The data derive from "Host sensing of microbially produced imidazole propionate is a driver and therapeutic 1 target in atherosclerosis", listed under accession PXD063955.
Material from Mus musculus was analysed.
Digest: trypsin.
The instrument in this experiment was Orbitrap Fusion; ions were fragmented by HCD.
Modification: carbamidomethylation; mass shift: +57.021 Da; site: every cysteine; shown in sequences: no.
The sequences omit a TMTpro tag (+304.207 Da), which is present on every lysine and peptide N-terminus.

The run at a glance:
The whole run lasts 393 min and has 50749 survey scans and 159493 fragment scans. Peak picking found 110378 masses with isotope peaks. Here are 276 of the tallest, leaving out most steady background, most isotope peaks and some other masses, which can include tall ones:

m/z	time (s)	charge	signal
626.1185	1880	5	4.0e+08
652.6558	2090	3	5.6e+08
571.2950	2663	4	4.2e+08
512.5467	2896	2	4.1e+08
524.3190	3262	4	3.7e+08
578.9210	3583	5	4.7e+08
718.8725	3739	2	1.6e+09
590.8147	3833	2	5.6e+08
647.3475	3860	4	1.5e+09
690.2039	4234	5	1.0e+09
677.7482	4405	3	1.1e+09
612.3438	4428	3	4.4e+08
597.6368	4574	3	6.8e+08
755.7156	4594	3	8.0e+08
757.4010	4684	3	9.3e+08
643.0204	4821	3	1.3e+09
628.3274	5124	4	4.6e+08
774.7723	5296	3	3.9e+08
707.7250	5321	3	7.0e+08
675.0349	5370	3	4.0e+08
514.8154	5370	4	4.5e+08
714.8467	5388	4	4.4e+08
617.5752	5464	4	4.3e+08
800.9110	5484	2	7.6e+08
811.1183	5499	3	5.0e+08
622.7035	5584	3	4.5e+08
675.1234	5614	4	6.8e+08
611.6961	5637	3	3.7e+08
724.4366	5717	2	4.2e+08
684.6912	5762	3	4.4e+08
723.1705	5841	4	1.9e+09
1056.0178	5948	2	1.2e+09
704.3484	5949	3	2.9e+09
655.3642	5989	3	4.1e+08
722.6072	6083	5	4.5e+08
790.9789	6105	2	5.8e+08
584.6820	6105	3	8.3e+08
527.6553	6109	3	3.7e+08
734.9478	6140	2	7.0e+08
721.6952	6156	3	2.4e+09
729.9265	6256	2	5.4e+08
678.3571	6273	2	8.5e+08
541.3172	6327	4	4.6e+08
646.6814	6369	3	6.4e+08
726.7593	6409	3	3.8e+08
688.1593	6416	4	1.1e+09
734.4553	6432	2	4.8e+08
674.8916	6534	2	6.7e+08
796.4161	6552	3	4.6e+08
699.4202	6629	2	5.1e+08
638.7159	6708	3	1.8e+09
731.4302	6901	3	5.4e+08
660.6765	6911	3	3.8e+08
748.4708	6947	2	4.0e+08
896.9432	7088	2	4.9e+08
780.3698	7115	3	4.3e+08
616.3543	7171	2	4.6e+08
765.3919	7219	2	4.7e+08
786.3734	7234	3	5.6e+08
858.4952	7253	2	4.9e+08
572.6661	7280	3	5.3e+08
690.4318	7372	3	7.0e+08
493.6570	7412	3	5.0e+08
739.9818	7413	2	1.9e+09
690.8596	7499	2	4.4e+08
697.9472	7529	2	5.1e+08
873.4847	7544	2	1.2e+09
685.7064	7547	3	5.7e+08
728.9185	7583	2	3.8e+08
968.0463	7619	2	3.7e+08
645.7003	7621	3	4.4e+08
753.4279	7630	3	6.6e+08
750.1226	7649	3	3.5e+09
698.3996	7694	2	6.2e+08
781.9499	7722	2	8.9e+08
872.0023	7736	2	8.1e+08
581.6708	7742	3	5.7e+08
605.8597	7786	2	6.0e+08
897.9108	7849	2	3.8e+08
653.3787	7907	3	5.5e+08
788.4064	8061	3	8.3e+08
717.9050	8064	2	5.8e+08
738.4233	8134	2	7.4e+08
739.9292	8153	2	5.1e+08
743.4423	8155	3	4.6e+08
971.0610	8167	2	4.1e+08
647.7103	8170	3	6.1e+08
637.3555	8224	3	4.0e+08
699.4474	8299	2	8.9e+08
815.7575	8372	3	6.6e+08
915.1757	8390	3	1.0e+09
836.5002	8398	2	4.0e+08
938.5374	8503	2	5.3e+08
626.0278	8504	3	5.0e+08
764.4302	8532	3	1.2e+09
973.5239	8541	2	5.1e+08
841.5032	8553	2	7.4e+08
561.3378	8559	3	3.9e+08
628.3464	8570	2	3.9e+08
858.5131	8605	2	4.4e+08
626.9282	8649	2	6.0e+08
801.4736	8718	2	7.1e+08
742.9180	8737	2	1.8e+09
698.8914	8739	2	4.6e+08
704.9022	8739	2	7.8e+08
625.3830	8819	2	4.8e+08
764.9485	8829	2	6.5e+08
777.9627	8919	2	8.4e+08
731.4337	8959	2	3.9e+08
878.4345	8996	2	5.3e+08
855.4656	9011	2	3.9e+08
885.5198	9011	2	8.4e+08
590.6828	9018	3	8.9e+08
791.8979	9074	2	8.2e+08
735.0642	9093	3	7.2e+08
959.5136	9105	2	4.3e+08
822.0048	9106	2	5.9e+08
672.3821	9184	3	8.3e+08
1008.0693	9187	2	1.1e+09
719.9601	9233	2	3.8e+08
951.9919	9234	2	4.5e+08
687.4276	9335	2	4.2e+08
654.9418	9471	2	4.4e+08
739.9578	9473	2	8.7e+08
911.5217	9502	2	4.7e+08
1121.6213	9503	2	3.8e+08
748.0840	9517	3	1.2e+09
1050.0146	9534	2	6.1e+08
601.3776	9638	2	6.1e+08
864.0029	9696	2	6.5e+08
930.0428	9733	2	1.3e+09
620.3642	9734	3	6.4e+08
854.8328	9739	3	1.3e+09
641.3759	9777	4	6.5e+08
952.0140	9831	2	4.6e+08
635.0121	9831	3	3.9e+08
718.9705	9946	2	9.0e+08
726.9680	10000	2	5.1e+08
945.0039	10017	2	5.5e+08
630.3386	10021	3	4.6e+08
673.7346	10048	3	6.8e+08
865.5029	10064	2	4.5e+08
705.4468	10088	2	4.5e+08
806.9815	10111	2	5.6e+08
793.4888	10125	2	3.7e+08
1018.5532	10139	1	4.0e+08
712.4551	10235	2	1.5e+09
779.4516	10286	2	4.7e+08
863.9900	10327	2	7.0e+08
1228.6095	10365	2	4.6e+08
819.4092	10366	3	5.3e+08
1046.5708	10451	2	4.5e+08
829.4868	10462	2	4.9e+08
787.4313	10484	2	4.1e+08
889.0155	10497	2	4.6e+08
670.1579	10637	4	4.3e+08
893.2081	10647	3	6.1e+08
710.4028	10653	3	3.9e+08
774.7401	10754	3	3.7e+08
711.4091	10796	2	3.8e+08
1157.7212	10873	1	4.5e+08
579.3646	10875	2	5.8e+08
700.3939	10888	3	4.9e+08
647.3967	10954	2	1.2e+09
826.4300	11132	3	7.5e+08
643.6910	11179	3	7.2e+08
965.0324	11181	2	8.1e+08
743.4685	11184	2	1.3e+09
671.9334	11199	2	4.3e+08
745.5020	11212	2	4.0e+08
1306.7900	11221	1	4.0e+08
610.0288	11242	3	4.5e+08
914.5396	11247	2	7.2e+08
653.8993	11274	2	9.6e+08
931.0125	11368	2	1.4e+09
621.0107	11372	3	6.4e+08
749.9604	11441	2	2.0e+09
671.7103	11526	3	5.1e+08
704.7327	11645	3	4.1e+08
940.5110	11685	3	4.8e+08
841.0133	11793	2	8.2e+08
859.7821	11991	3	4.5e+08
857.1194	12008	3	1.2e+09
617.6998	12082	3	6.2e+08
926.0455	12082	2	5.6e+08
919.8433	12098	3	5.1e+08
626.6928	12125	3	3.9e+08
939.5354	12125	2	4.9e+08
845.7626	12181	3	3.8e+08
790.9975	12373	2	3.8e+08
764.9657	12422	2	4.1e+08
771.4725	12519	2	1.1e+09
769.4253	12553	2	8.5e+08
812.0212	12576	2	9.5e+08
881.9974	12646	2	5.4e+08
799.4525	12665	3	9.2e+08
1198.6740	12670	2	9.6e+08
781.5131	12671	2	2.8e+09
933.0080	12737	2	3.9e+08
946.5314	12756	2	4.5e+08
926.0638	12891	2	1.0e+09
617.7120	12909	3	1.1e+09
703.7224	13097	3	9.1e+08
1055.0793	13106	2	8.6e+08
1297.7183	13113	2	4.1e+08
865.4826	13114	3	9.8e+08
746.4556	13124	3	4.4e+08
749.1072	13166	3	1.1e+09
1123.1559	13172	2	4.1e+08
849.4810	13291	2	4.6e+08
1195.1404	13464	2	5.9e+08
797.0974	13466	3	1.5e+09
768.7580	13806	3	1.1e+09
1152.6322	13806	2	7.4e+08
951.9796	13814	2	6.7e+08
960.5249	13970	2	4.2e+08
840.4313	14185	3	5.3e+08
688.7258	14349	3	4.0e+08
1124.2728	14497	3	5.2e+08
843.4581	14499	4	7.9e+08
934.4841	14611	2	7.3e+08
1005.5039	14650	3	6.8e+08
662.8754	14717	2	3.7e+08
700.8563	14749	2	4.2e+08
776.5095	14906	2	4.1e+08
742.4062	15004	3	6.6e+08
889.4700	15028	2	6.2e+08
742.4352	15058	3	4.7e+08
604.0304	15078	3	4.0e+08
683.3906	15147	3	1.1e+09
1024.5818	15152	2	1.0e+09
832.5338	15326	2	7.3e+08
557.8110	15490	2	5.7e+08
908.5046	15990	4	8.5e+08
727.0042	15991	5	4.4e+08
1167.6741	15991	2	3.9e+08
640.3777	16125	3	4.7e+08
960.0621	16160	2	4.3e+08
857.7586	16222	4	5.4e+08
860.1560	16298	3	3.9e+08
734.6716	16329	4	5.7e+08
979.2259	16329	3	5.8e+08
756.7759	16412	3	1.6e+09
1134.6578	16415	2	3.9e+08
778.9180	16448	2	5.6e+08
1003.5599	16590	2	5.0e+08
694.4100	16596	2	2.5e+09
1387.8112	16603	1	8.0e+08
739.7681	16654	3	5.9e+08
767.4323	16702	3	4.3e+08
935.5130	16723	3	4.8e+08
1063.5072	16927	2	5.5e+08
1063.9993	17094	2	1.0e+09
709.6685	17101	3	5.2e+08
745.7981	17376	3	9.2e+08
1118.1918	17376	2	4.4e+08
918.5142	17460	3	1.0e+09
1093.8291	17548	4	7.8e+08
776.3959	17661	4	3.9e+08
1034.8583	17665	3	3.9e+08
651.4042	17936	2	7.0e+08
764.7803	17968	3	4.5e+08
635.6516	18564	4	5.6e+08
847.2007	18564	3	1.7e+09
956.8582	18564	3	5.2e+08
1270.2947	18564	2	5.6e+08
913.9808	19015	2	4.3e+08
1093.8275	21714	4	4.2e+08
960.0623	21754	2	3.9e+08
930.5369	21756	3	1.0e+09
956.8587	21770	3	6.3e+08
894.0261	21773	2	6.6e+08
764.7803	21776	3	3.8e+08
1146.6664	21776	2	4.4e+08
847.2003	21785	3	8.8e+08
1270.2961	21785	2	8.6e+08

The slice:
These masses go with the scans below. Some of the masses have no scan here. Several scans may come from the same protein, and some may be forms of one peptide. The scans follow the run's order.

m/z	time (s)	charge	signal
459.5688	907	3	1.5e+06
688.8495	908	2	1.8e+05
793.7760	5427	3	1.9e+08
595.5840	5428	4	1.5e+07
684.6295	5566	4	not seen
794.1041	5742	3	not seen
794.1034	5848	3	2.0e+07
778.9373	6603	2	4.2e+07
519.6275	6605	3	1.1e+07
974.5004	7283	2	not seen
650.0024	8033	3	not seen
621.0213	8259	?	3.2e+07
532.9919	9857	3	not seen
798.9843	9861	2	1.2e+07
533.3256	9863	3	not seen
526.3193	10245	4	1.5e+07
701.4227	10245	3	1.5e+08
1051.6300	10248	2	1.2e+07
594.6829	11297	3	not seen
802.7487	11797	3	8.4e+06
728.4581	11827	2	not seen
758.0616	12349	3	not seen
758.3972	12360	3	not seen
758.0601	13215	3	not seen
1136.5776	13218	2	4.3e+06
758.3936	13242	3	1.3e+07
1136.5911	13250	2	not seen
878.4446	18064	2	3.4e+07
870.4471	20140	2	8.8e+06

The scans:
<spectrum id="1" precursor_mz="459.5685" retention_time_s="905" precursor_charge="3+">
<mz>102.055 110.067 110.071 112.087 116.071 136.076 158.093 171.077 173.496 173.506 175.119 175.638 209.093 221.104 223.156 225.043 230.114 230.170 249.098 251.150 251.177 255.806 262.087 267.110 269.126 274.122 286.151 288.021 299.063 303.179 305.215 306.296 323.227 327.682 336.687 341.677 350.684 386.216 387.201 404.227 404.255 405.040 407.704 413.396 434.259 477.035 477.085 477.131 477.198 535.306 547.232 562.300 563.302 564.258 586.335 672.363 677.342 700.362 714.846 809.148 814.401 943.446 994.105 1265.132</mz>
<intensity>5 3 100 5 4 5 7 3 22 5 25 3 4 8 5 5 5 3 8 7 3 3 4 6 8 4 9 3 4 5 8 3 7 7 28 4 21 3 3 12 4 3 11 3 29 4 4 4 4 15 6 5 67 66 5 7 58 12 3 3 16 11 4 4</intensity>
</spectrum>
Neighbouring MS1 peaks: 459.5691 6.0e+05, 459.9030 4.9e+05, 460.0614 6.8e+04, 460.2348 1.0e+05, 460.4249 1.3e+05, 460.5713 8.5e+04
Explained peaks: immonium E = 102.055, immonium H = 110.071, immonium R-NH3 = 112.087, y1-NH3 = 158.093, y1 = 175.119, internal-HL-CO = 223.156, internal-TQ = 230.114, internal-EH-H2O = 249.098, internal-HL = 251.150, internal-CT = 262.087, internal-EH = 267.110, y4-NH3++ = 274.122, y2-NH3 = 286.151, y2 = 303.179, cleaved tag = 305.215, b3-H2O++ = 341.677, b3++ = 350.684, y3-H2O = 386.216, y3-NH3 = 387.201, y3 = 404.227, y6++ = 407.704, b1 = 434.259, a2 = 535.306, y4-NH3 = 547.232, b2 = 563.302, y4 = 564.258, a3 = 672.363, y5 = 677.342, b3 = 700.362, y6 = 814.401, y7 = 943.446
Suggested sequence: EEHLCTQR
Certainty: near certain

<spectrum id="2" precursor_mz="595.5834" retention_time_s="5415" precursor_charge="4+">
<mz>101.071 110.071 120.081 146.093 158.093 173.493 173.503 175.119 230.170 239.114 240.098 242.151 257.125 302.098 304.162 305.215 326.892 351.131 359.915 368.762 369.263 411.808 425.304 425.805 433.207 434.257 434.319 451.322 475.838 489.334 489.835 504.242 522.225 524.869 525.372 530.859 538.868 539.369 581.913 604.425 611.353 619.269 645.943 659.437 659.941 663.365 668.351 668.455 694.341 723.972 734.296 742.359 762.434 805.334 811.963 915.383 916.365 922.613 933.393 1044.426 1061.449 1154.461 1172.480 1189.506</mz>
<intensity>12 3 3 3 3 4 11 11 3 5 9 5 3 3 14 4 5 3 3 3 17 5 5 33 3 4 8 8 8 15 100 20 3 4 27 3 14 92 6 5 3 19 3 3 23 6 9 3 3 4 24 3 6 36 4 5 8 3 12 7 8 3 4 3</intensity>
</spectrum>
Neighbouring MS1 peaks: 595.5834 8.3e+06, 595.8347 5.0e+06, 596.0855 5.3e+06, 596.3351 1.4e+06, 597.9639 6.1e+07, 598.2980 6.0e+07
Explained peaks: immonium Q = 101.071, y1-NH3 = 158.093, y1 = 175.119, internal-IQ = 242.151, internal-QQ = 257.125, internal-ADD = 302.098, y2 = 304.162, cleaved tag = 305.215, b1++ = 369.263, b2++ = 425.805, y3 = 433.207, b3++ = 489.835, y4 = 504.242, y9-H2O++ = 522.225, b4-NH3++ = 530.859, b4++ = 539.369, y5 = 619.269, b6++ = 659.941, b7++ = 723.972, y6 = 734.296, y7 = 805.334, y8-H2O = 915.383, y8-NH3 = 916.365, y8 = 933.393, y9-NH3 = 1044.426, y9 = 1061.449, y10-NH3 = 1172.480, y10 = 1189.506
Suggested sequence: KIQVLQQQADDAEER
Certainty: near certain

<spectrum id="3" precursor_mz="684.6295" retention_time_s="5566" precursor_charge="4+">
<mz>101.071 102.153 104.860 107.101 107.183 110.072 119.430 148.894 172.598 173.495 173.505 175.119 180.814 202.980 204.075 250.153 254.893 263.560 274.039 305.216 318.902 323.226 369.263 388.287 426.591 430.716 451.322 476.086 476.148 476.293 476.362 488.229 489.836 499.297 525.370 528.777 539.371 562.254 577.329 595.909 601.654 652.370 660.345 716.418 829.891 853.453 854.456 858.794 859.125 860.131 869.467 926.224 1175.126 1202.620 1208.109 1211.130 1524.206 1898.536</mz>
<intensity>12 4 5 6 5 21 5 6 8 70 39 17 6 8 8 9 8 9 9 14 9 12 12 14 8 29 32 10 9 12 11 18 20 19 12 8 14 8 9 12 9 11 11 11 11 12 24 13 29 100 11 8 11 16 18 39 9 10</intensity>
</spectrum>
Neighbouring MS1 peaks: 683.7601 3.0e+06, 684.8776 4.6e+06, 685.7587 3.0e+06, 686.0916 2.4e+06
Relative to scan 2, this peptide measures about 356.18 Da heavier. Recurring here: scan 2's b1++, b3++, b4++ and y1. Shifted by that mass: scan 2's y2 to 660.345 (y5 here).
Explained peaks: immonium Q = 101.071, y1 = 175.119, cleaved tag = 305.216, b1++ = 369.263, y7++ = 430.716, y8++ = 488.229, b3++ = 489.836, b4++ = 539.371, b5++ = 595.909, y5 = 660.345, y14++ = 829.891
Suggested sequence: KIQVLQQQADDAEERAER
Certainty: very likely

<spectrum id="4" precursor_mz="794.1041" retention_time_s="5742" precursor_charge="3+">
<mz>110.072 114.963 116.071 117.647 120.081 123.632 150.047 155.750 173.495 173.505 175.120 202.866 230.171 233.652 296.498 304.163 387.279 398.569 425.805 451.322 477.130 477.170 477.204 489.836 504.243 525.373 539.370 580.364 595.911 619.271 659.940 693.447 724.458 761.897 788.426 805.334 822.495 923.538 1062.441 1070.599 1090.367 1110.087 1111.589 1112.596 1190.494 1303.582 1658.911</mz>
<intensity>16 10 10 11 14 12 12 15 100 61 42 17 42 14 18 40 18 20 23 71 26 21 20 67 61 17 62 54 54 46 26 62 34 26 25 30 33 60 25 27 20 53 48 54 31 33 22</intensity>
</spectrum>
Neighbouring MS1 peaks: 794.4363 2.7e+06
Compared with scan 2, the neutral mass is about 0.99 Da heavier. Shared peaks include that scan's b3++, b4++, b6++, y1, y2, y4, y5 and y7. Shifted by that mass, divided by the ion's charge: that scan's b7++ to 724.458, y9 to 1062.441, y10 to 1190.494.
Explained peaks: y1 = 175.120, y2 = 304.163, b2++ = 425.805, b3++ = 489.836, y4 = 504.243, b4++ = 539.370, b5++ = 595.911, y5 = 619.271, b6++ = 659.940, b7++ = 724.458, precursor-NH3+++ = 788.426, y7 = 805.334, y9 = 1062.441, y10 = 1190.494, y11 = 1303.582
Suggested sequence: KIQVLQQ[Deamidated]QADDAEER
Certainty: very likely
Also possible: KIQVLQQQ[Deamidated]ADDAEER, long shot
The peaks do not settle the modification site.

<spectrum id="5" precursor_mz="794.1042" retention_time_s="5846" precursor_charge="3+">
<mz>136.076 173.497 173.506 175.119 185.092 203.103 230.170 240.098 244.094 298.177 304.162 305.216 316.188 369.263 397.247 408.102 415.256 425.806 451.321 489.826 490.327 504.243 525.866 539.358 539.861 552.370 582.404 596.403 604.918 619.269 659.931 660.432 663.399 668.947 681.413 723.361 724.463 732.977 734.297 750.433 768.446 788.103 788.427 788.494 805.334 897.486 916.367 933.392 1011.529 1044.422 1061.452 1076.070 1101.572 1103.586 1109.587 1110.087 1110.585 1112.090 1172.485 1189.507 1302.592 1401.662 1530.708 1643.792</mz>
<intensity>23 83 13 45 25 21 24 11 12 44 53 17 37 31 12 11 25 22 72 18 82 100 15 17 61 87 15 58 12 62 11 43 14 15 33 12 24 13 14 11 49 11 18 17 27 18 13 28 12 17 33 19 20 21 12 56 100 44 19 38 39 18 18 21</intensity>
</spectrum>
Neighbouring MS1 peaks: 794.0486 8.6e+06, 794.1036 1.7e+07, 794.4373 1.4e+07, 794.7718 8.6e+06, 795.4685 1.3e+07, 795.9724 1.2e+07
The same precursor as scan 4, but 2 min later. A modification may sit on another residue here, which would move the fragments between the two sites. Recurring here: that scan's b2++, b7++, y1, y2, y4, y5 and y7.
Explained peaks: y1 = 175.119, y2 = 304.162, cleaved tag = 305.216, b1++ = 369.263, b2++ = 425.806, b3++ = 490.327, y4 = 504.243, b4++ = 539.861, b5++ = 596.403, y5 = 619.269, b6++ = 660.432, b7++ = 724.463, y6 = 734.297, precursor-H2O+++ = 788.103, precursor-NH3+++ = 788.427, b8++ = 788.494, y7 = 805.334, y8-NH3 = 916.367, y8 = 933.392, y9-NH3 = 1044.422, y9 = 1061.452, y10-NH3 = 1172.485, y10 = 1189.507, y11 = 1302.592, y12 = 1401.662, y13 = 1530.708, y14 = 1643.792
Suggested sequence: KIQ[Deamidated]VLQQQADDAEER
Certainty: near certain

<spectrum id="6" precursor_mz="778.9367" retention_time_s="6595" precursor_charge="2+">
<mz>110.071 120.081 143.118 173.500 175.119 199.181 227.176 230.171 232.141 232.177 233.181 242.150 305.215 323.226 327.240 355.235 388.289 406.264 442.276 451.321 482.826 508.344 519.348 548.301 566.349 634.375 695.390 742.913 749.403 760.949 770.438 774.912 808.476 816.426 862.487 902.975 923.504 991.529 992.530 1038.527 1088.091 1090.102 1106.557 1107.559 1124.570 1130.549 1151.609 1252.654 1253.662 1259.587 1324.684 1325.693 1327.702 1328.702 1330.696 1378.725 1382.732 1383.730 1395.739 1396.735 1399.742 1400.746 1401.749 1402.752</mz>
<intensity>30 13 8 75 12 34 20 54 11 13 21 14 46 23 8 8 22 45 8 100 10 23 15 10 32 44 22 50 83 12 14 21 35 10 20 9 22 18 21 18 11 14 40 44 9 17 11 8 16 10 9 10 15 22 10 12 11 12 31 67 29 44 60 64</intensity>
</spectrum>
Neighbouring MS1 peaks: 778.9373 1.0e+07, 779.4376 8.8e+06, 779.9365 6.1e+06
Explained peaks: cleaved tag = 305.215, b1 = 406.264, y1 = 451.321, b2 = 519.348, y2 = 566.349, b3 = 634.375, y3 = 695.390, b4 = 749.403, y4 = 808.476, b5 = 862.487, y5 = 923.504, b6 = 991.529, b6 iso1 = 992.530, y6 = 1038.527, b7 = 1106.557, b7 iso1 = 1107.559, y7 = 1151.609
Suggested sequence: TIDDLEDK
Certainty: near certain

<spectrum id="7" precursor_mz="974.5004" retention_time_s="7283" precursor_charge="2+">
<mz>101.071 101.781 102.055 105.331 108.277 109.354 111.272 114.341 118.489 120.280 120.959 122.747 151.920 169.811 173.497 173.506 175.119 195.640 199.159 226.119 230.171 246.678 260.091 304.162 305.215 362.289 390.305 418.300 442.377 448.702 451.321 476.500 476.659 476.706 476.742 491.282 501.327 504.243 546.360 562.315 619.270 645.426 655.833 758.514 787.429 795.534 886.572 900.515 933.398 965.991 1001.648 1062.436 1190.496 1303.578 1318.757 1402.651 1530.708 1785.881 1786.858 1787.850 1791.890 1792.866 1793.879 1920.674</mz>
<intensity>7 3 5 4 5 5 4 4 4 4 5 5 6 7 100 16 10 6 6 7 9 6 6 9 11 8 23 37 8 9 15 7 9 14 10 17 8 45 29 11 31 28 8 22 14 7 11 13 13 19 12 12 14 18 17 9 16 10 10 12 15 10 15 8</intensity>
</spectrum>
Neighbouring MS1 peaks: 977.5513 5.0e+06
Compared with scan 4, the neutral mass is about 432.30 Da lighter. The peaks in common include scan 4's y1, y2, y4, y5, y9, y10 and y11.
Explained peaks: immonium Q = 101.071, immonium E = 102.055, y1 = 175.119, y2 = 304.162, cleaved tag = 305.215, a1 = 390.305, b1 = 418.300, y4 = 504.243, b2 = 546.360, y5 = 619.270, b3 = 645.426, b4 = 758.514, b5 = 886.572, y8 = 933.398, precursor-NH3++ = 965.991, y9 = 1062.436, y10 = 1190.496, y11 = 1303.578, y12 = 1402.651, y13 = 1530.708
Suggested sequence: IQVLQQ[Deamidated]QADDAEER
Certainty: very likely
Also possible: IQVLQQQ[Deamidated]ADDAEER, long shot
The peaks do not settle the modification site.

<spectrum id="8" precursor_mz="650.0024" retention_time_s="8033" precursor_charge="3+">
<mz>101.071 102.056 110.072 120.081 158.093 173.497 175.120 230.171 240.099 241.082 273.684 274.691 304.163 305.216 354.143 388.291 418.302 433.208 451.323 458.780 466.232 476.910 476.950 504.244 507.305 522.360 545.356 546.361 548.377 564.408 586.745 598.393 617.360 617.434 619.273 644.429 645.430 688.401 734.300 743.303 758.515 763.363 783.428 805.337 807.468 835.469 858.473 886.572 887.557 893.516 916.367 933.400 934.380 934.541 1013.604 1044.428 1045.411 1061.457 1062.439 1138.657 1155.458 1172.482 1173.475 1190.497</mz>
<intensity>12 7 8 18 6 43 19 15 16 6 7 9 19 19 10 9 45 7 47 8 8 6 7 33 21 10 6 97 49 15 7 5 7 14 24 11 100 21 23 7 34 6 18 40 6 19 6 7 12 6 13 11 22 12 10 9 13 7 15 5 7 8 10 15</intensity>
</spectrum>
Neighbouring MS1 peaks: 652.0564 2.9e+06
Same neutral mass as scan 7, at another charge, but 12 min later. A modification may sit on another residue here, which would move the fragments between the two sites. Shared peaks include that scan's b4, b5, y1, y2, y4, y5, y9 and y10.
Explained peaks: immonium Q = 101.071, immonium E = 102.056, y1-NH3 = 158.093, y1 = 175.120, y2 = 304.163, cleaved tag = 305.216, b1 = 418.302, y3 = 433.208, y4 = 504.244, b2 = 546.361, y10-H2O++ = 586.745, a3 = 617.434, y5 = 619.273, b3 = 645.430, y6 = 734.300, b4 = 758.515, y7 = 805.337, b5 = 886.572, y8-H2O = 916.367, y8 = 934.380, y9-H2O = 1044.428, y9-NH3 = 1045.411, y9 = 1062.439, y10-H2O = 1172.482, y10-NH3 = 1173.475, y10 = 1190.497
Suggested sequence: IQVLQQQ[Deamidated]ADDAEER
Certainty: likely
Also possible: IQVLQQ[Deamidated]QADDAEER, long shot; IQVLQ[Deamidated]QQADDAEER, long shot
The peaks do not settle the modification site.

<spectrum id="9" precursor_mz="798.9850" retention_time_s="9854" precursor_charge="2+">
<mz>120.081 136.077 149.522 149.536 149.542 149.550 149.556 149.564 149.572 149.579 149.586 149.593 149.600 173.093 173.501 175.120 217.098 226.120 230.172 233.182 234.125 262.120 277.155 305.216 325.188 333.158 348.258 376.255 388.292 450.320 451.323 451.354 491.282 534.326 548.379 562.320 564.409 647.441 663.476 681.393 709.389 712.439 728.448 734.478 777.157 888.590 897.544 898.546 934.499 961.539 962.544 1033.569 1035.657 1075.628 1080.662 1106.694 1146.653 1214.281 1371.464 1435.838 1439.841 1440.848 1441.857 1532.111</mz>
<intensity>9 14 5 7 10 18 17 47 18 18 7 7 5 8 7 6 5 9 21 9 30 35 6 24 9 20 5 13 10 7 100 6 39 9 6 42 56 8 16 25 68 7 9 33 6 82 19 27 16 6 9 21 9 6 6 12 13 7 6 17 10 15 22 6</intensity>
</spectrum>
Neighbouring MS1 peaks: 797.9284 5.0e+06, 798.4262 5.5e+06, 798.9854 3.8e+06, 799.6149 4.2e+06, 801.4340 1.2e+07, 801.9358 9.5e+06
Explained peaks: immonium F = 120.081, internal-PQ = 226.120, cleaved tag = 305.216, internal-PQV = 325.188, a1 = 348.258, b1 = 376.255, y1 = 451.323, b2 = 491.282, a3 = 534.326, b3 = 562.320, y2 = 564.409, y3 = 663.476, a4 = 681.393, b4 = 709.389, y5 = 888.590, b6 = 934.499, b7 = 1033.569, y6 = 1035.657, y7 = 1106.694, b8 = 1146.653
Suggested sequence: ADAFPQVLK
Certainty: near certain

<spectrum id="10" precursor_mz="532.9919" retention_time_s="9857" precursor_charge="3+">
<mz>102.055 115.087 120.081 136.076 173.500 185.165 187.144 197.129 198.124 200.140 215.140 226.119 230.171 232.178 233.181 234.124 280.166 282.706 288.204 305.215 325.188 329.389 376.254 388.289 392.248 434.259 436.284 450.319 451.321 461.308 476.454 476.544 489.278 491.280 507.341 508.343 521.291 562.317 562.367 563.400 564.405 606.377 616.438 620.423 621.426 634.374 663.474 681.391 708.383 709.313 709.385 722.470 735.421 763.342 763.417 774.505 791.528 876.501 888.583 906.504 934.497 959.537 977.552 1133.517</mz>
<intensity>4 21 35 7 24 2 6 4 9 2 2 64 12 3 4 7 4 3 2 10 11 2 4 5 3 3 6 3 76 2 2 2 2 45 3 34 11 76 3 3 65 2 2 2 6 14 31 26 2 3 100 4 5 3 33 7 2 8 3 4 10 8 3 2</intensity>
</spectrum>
The same neutral mass as scan 9, in a different charge state and at about the same time. Shared peaks include scan 9's b2, b3, b4, b6, y1, y2, y3 and y5.
Explained peaks: immonium F = 120.081, internal-PQ-CO = 198.124, internal-PQ = 226.119, y2++ = 282.706, cleaved tag = 305.215, internal-PQV = 325.188, b1 = 376.254, y5-NH3++ = 436.284, y1 = 451.321, b2 = 491.280, b3 = 562.317, y2 = 564.405, y3 = 663.474, a4 = 681.391, b4 = 709.385, y4-NH3 = 774.505, y4 = 791.528, y5 = 888.583, a6 = 906.504, b6 = 934.497
Suggested sequence: ADAFPQVLK
Certainty: near certain
Likely also present: SELELTLGK (3+), giving y2 = 508.343, b2 = 521.291, y3 = 621.426, b3 = 634.374, y4 = 722.470, b4 = 763.417, b5 = 876.501, b6 = 977.552

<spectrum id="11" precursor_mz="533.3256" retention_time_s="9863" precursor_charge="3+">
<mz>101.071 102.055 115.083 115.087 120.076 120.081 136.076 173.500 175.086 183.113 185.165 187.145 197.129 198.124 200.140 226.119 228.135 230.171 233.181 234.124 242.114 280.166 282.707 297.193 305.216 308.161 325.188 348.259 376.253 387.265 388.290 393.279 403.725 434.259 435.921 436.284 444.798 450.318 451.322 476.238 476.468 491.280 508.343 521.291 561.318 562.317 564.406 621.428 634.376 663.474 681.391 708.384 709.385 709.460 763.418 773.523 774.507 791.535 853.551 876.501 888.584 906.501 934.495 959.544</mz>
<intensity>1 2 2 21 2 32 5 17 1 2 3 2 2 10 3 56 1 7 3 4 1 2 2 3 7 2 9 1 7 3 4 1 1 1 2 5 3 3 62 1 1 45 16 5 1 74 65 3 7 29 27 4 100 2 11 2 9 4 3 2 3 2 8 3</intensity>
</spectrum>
Explained peaks: immonium Q = 101.071, immonium F = 120.081, internal-PQ-CO = 198.124, internal-QV-CO = 200.140, internal-PQ = 226.119, internal-QV = 228.135, y2++ = 282.707, cleaved tag = 305.216, internal-PQV = 325.188, a1 = 348.259, b1 = 376.253, y5-NH3++ = 436.284, y5++ = 444.798, y1 = 451.322, b2 = 491.280, b3 = 562.317, y2 = 564.406, y3 = 663.474, a4 = 681.391, b4 = 709.385, y4-H2O = 773.523, y4-NH3 = 774.507, y4 = 791.535, y5 = 888.584, a6 = 906.501, b6 = 934.495
Suggested sequence: ADAFPQVLK with an M+1 precursor
Certainty: near certain

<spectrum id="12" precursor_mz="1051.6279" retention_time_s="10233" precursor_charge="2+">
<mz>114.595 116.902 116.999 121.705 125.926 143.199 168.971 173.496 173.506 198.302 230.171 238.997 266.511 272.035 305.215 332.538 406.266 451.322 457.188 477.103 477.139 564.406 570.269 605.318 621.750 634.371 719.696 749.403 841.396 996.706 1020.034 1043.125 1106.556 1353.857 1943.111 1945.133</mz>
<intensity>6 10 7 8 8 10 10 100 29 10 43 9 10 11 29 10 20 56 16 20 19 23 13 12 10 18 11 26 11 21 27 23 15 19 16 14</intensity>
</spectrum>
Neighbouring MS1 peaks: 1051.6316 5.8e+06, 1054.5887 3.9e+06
Compared with scan 6, this peptide measures about 545.38 Da heavier. The peaks in common include scan 6's b1, b3, b4, b7 and y1. Shifted by that mass: that scan's y4 to 1353.857 (y6 here).
Explained peaks: cleaved tag = 305.215, b1 = 406.266, y1 = 451.322, y2 = 564.406, b3 = 634.371, b4 = 749.403, y3 = 996.706, precursor-NH3++ = 1043.125, b7 = 1106.556, y6 = 1353.857
Suggested sequence: TIDDLEDKLK
Certainty: near certain

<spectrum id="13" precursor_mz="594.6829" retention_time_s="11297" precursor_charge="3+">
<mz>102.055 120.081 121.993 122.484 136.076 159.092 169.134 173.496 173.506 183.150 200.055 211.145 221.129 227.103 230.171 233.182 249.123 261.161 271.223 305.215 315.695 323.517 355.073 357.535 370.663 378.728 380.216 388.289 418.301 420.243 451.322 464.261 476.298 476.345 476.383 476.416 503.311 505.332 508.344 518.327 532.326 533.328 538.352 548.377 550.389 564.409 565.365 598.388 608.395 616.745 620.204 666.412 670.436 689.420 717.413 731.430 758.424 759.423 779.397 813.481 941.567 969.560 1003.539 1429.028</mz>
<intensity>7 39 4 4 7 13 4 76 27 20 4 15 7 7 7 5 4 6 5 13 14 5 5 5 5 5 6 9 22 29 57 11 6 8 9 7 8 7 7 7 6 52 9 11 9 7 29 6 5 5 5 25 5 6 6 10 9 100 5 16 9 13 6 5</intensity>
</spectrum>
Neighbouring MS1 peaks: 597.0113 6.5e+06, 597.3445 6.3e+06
Explained peaks: immonium E = 102.055, immonium F = 120.081, internal-LP-CO = 183.150, internal-LP = 211.145, internal-FT-CO = 221.129, internal-PE = 227.103, internal-FT = 249.123, internal-LF = 261.161, cleaved tag = 305.215, b1 = 420.243, y1 = 451.322, y6-H2O++ = 503.311, a2 = 505.332, b2 = 533.328, y2 = 565.365, y3 = 666.412, a4 = 731.430, b4 = 759.423, y4 = 813.481, a6 = 941.567, b6 = 969.560
Suggested sequence: DLPEPLFTNK
Certainty: near certain

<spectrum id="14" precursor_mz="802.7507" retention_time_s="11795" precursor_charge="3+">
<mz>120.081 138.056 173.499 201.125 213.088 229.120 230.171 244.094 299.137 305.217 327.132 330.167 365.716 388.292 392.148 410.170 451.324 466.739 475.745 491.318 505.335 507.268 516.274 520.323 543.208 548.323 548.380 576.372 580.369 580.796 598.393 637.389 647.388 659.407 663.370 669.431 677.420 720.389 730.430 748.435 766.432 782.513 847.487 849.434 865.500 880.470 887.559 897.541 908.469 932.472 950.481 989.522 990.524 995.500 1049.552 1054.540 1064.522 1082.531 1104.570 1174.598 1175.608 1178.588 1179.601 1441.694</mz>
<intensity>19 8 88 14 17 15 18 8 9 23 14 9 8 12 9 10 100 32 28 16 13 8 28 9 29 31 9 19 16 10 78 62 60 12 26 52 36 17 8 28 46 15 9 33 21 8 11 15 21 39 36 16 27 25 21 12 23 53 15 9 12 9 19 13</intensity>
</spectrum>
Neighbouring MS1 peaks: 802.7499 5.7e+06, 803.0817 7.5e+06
Explained peaks: immonium F = 120.081, cleaved tag = 305.217, internal-PDN = 327.132, internal-TDL = 330.167, y1 = 451.324, a2 = 520.323, internal-PDNTD = 543.208, b2 = 548.323, y2 = 598.393, b3 = 647.388, y3 = 669.431, b4-H2O = 730.430, b4 = 748.435, y4 = 782.513, a5 = 880.470, y5 = 897.541, b5 = 908.469, b6 = 995.500, a7 = 1054.540, b7-H2O = 1064.522, b7 = 1082.531
Suggested sequence: GWVTCSSPDNTDLAFK
Certainty: near certain
Likely also present: SVGDGETVEFDVVEGEK (3+), giving b2 = 491.318, y2 = 580.369, y3 = 637.389, b4 = 663.370, b5 = 720.389, y4 = 766.432, b6 = 849.434, y5 = 865.500, b7 = 950.481, b8 = 1049.552, b9 = 1178.588

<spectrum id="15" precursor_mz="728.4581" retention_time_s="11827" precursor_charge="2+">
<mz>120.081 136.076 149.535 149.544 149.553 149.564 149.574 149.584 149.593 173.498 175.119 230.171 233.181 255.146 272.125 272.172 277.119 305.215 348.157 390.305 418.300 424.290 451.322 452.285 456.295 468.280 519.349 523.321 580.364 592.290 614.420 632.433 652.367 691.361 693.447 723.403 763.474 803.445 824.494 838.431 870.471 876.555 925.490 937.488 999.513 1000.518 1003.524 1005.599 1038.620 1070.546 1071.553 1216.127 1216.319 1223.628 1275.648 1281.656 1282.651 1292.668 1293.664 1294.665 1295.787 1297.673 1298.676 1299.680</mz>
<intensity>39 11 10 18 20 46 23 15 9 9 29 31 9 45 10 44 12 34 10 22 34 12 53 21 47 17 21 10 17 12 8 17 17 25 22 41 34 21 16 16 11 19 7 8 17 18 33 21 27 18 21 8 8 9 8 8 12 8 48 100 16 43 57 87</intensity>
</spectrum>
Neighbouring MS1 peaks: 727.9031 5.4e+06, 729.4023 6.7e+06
Explained peaks: cleaved tag = 305.215, a1 = 390.305, b1 = 418.300, y1 = 451.322, b2 = 519.349, y2 = 580.364, b3-H2O = 614.420, b3 = 632.433, y3 = 693.447, b4 = 763.474, y4 = 824.494, b5 = 876.555, b6 = 1005.599, y6 = 1038.620
Suggested sequence: LTIMLEK
Certainty: near certain

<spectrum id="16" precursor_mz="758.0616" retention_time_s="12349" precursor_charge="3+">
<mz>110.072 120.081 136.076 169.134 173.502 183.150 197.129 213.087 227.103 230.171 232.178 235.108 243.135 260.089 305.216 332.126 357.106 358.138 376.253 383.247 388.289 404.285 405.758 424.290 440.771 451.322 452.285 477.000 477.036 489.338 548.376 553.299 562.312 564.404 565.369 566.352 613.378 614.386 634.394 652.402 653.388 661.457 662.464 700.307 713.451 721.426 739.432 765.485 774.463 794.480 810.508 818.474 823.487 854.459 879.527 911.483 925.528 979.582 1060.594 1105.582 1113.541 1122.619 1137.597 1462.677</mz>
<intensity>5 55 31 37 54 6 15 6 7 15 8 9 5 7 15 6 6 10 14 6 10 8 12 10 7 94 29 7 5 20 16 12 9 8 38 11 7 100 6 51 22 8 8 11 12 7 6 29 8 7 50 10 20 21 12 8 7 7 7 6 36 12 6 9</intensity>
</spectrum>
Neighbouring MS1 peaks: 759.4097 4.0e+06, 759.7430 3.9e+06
Explained peaks: immonium F = 120.081, immonium Y = 136.076, internal-PV-CO = 169.134, internal-PV = 197.129, internal-DP = 213.087, internal-FS = 235.108, internal-SN[Deamidated]G = 260.089, cleaved tag = 305.216, y4++ = 405.758, a1 = 424.290, y1 = 451.322, b1 = 452.285, b2 = 565.369, y2 = 614.386, b3-H2O = 634.394, b3 = 652.402, y3 = 713.451, b4-H2O = 721.426, b4 = 739.432, y4 = 810.508, b5 = 854.459, b6 = 911.483, y5 = 925.528, b8 = 1113.541, b11 = 1462.677
Suggested sequence: FISSN[Deamidated]GSDFSDPVYK
Certainty: near certain

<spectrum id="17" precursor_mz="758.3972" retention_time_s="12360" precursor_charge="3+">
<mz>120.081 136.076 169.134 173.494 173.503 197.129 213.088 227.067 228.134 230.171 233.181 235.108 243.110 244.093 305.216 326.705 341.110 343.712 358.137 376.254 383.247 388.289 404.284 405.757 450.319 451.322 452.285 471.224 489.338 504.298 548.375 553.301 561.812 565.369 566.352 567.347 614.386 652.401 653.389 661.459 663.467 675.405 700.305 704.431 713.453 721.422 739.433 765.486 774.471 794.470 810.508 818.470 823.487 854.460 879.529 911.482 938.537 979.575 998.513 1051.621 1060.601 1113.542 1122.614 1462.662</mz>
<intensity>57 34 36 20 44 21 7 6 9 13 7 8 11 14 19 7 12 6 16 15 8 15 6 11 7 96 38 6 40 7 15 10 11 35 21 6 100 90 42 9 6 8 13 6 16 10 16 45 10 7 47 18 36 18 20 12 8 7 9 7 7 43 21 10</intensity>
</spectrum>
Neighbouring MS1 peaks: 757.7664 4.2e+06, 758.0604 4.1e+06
Explained peaks: immonium F = 120.081, immonium Y = 136.076, internal-PV-CO = 169.134, internal-PV = 197.129, internal-DP = 213.088, internal-FS = 235.108, cleaved tag = 305.216, y4++ = 405.757, y1 = 451.322, b1 = 452.285, b2 = 565.369, y2 = 614.386, b3 = 652.401, y3 = 713.453, b4-H2O = 721.422, b4 = 739.433, y4 = 810.508, b5 = 854.460, b6 = 911.482, b7 = 998.513, b8 = 1113.542, b11 = 1462.662
Suggested sequence: FISSN[Deamidated]GSDFSDPVYK with an M+1 precursor
Certainty: very likely

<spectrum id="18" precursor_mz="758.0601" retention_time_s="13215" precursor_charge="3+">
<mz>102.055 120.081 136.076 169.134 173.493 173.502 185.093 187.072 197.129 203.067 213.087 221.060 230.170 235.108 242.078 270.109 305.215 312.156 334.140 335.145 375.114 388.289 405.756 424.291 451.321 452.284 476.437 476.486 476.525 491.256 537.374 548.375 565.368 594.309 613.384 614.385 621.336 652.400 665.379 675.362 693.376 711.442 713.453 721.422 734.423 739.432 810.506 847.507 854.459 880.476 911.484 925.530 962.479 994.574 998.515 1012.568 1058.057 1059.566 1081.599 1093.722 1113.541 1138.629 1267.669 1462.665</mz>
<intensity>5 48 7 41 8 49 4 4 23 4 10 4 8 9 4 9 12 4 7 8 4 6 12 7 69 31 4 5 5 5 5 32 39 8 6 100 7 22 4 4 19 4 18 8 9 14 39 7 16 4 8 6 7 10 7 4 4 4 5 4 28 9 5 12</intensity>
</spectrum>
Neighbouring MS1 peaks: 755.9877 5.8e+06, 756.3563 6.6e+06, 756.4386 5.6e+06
The same precursor as scan 16, but 14 min later. The peaks in common include that scan's b8, b11, y1, y2, y3, y4, y4++ and y5.
Explained peaks: immonium F = 120.081, immonium Y = 136.076, internal-PV-CO = 169.134, internal-DP-CO = 185.093, internal-PV = 197.129, internal-SN[Deamidated] = 203.067, internal-DP = 213.087, internal-FS = 235.108, cleaved tag = 305.215, internal-DPV = 312.156, internal-N[Deamidated]GSD = 375.114, y4++ = 405.756, a1 = 424.291, y1 = 451.321, b1 = 452.284, a2 = 537.374, b2 = 565.368, y2 = 614.385, b3 = 652.400, a4 = 711.442, y3 = 713.453, b4-H2O = 721.422, b4 = 739.432, y4 = 810.506, b5 = 854.459, b6 = 911.484, y5 = 925.530, b7 = 998.515, y6 = 1012.568, b8 = 1113.541, b11 = 1462.665
Suggested sequence: FISSN[Deamidated]GSDFSDPVYK
Certainty: near certain

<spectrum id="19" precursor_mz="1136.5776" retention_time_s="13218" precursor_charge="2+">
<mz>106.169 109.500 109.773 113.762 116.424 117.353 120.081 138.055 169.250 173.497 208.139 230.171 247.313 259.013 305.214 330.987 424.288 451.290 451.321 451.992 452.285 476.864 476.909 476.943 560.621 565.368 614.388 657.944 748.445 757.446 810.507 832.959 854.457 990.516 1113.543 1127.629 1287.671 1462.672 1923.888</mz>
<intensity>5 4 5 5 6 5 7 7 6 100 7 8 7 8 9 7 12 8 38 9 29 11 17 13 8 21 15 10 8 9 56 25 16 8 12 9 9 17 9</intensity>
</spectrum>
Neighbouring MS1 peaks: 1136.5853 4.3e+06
The same neutral mass as scan 18, in a different charge state and at about the same time. The peaks in common include scan 18's b1, b2, b5, b8, b11, y1, y2 and y4.
Explained peaks: immonium F = 120.081, cleaved tag = 305.214, a1 = 424.288, y1 = 451.321, b1 = 452.285, b2 = 565.368, y2 = 614.388, y4 = 810.507, b5 = 854.457, b8 = 1113.543, b11 = 1462.672
Suggested sequence: FISSN[Deamidated]GSDFSDPVYK
Certainty: very likely

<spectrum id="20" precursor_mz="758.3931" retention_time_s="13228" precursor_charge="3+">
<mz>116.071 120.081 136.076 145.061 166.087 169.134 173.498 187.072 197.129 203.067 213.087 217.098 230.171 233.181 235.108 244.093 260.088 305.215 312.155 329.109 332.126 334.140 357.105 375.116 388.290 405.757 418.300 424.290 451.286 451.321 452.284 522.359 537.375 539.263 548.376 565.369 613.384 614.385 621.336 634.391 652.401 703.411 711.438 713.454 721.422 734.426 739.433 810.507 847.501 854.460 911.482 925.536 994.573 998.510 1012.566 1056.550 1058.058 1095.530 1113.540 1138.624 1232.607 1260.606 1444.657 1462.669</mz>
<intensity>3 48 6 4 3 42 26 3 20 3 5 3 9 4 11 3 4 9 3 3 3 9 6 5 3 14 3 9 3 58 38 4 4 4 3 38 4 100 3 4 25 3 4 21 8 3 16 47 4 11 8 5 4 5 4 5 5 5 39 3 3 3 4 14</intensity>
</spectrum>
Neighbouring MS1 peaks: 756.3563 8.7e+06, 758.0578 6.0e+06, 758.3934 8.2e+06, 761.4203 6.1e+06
Explained peaks: immonium F = 120.081, immonium Y = 136.076, internal-GS = 145.061, internal-PV-CO = 169.134, internal-PV = 197.129, internal-SN[Deamidated] = 203.067, internal-DP = 213.087, internal-FS-H2O = 217.098, internal-FS = 235.108, internal-SN[Deamidated]G = 260.088, cleaved tag = 305.215, internal-DPV = 312.155, internal-N[Deamidated]GSD = 375.116, y4++ = 405.757, a1 = 424.290, y1 = 451.321, b1 = 452.284, a2 = 537.375, b2 = 565.369, y2 = 614.385, b3-H2O = 634.391, b3 = 652.401, a4 = 711.438, y3 = 713.454, b4-H2O = 721.422, b4 = 739.433, y4 = 810.507, b5 = 854.460, b6 = 911.482, y5 = 925.536, b7 = 998.510, y6 = 1012.566, b8-H2O = 1095.530, b8 = 1113.540, b9 = 1260.606, b11-H2O = 1444.657, b11 = 1462.669
Suggested sequence: FISSN[Deamidated]GSDFSDPVYK with an M+1 precursor
Certainty: very likely

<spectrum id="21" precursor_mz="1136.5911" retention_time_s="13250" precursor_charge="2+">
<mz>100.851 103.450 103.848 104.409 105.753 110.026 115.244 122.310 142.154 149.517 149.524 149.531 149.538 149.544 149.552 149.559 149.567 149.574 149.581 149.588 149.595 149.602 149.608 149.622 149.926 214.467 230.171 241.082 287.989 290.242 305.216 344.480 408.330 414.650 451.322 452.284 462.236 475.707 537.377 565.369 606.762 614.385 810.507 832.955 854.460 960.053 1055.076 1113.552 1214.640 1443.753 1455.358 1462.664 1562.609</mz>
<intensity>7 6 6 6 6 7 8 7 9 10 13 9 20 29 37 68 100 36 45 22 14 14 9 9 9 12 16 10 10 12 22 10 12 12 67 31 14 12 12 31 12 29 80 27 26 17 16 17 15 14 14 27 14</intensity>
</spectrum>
Same neutral mass as scan 16, at another charge, but 15 min later. The peaks in common include that scan's b1, b2, b5, b11, y1, y2 and y4.
Explained peaks: cleaved tag = 305.216, y1 = 451.322, b1 = 452.284, a2 = 537.377, b2 = 565.369, y2 = 614.385, y4 = 810.507, b5 = 854.460, b11 = 1462.664
Suggested sequence: FISSN[Deamidated]GSDFSDPVYK
Certainty: very likely

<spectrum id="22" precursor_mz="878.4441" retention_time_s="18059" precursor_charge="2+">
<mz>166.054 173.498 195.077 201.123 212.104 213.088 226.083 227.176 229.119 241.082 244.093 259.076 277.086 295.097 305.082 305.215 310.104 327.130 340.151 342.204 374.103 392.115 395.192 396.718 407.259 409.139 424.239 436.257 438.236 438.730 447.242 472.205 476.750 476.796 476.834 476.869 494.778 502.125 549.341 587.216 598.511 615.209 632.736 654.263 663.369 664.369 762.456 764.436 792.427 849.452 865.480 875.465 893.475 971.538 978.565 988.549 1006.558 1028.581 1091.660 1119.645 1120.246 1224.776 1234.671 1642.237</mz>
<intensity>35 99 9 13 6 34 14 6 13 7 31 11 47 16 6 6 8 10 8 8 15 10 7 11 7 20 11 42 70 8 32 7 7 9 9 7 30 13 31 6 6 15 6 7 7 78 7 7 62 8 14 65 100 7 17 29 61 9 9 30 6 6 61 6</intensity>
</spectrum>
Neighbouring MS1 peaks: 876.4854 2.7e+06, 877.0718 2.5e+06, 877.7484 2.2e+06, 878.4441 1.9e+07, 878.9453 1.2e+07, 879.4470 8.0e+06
Explained peaks: y1 = 166.054, internal-LD-CO = 201.123, internal-LL = 227.176, internal-LD = 229.119, internal-DQ = 244.093, y2-H2O = 277.086, y2 = 295.097, cleaved tag = 305.215, internal-LLD = 342.204, y3-NH3 = 392.115, y3 = 409.139, b1 = 436.257, internal-DLNE = 472.205, b2 = 549.341, b3 = 664.369, a4 = 764.436, b4 = 792.427, a5 = 865.480, b5-H2O = 875.465, b5 = 893.475, a6 = 978.565, b6-H2O = 988.549, b6 = 1006.558, b7 = 1119.645, b8 = 1234.671
Suggested sequence: MLDQTLLDLNEM[Oxidation]
Certainty: near certain

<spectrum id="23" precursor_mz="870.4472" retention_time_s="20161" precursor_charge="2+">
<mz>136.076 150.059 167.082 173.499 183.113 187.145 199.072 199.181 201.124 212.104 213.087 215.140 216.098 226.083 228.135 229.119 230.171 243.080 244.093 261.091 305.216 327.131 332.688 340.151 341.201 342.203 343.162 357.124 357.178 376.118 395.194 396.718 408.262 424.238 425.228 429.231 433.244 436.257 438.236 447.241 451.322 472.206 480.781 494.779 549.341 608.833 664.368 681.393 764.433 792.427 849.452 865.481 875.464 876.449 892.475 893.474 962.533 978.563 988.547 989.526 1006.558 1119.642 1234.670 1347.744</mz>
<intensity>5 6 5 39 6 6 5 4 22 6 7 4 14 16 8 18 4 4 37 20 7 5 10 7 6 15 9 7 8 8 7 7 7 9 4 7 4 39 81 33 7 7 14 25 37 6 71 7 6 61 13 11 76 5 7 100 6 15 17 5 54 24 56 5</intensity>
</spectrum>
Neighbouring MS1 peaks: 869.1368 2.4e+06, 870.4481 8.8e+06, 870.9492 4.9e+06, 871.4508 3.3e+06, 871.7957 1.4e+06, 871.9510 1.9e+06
Compared with scan 22, this peptide measures about 15.99 Da lighter. Recurring here: that scan's b1, b2, b3, b4, b5, b6, b7 and b8. Moved by the same mass: scan 22's y1 to 150.059.
Explained peaks: y1 = 150.059, internal-TL-CO = 187.145, internal-LD-CO = 201.124, internal-TL = 215.140, internal-DQ-CO = 216.098, internal-LN = 228.135, internal-LD = 229.119, internal-DQ = 244.093, y2-H2O = 261.091, cleaved tag = 305.216, internal-LLD = 342.203, internal-DLN = 343.162, internal-LDQ = 357.178, y3-NH3 = 376.118, a1 = 408.262, b1 = 436.257, internal-DLNE = 472.206, b2 = 549.341, b3 = 664.368, a4 = 764.433, b4 = 792.427, a5 = 865.481, b5-H2O = 875.464, b5-NH3 = 876.449, b5 = 893.474, a6 = 978.563, b6-H2O = 988.547, b6-NH3 = 989.526, b6 = 1006.558, b7 = 1119.642, b8 = 1234.670, b9 = 1347.744
Suggested sequence: MLDQTLLDLNEM
Certainty: near certain

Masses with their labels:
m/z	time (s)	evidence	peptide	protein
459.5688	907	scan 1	EEHLCTQR	Tpm3 (or a close relative)
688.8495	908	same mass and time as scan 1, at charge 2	EEHLCTQR	Tpm3 (or a close relative)
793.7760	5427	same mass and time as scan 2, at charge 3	KIQVLQQQADDAEER	Tpm3 (or a close relative)
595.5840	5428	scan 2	KIQVLQQQADDAEER	Tpm3 (or a close relative)
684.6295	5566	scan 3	KIQVLQQQADDAEERAER	Tpm3 (or a close relative)
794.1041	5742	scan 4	KIQVLQQ[Deamidated]QADDAEER (site uncertain)	Tpm3 (or a close relative)
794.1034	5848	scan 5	KIQ[Deamidated]VLQQQADDAEER	Tpm3 (or a close relative)
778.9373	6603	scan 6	TIDDLEDK	Tpm3 (or a close relative)
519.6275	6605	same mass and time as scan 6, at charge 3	TIDDLEDK	Tpm3 (or a close relative)
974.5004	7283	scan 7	IQVLQQ[Deamidated]QADDAEER (site uncertain)	Tpm3 (or a close relative)
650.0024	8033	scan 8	IQVLQQQ[Deamidated]ADDAEER (site uncertain)	Tpm3 (or a close relative)
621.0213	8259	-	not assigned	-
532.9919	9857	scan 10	ADAFPQVLK	Eri1
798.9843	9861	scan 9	ADAFPQVLK	Eri1
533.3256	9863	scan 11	ADAFPQVLK with an M+1 precursor	Eri1
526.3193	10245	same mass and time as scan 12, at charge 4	TIDDLEDKLK	Tpm3 (or a close relative)
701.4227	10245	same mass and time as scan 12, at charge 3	TIDDLEDKLK	Tpm3 (or a close relative)
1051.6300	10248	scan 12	TIDDLEDKLK	Tpm3 (or a close relative)
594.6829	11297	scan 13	DLPEPLFTNK	Stard13
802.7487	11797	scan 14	GWVTCSSPDNTDLAFK	Stard13
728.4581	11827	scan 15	LTIMLEK	Eri1
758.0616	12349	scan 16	FISSN[Deamidated]GSDFSDPVYK	Eri1
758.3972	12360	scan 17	FISSN[Deamidated]GSDFSDPVYK with an M+1 precursor	Eri1
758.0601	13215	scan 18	FISSN[Deamidated]GSDFSDPVYK	Eri1
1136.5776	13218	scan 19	FISSN[Deamidated]GSDFSDPVYK	Eri1
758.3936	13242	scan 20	FISSN[Deamidated]GSDFSDPVYK with an M+1 precursor	Eri1
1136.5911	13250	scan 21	FISSN[Deamidated]GSDFSDPVYK	Eri1
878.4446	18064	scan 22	MLDQTLLDLNEM[Oxidation]	Tpm3 (or a close relative)
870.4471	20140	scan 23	MLDQTLLDLNEM	Tpm3 (or a close relative)

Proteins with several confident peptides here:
- Scans 1, 2, 3, 4, 5, 6, 7, 8, 12, 22 and 23: 7 peptides of Isoform 2 of Tropomyosin alpha-3 chain (Tpm3, P21107-2). These scans cover residues 13-30, 216-225 and 229-248 of its 248 residues. Each could also come from a close relative.
- Scans 9, 10, 11, 15, 16, 17, 18, 19, 20 and 21: 3 peptides of 3'-5' exoribonuclease 1 (Eri1, Q7TMF2). These scans cover residues 49-63, 196-204 and 273-279 of its 345 residues.
- Scans 13 and 14: 2 peptides of StAR-related lipid transfer protein 13 (Stard13, Q923Q2). These scans cover residues 741-750 and 927-942 of its 1113 residues.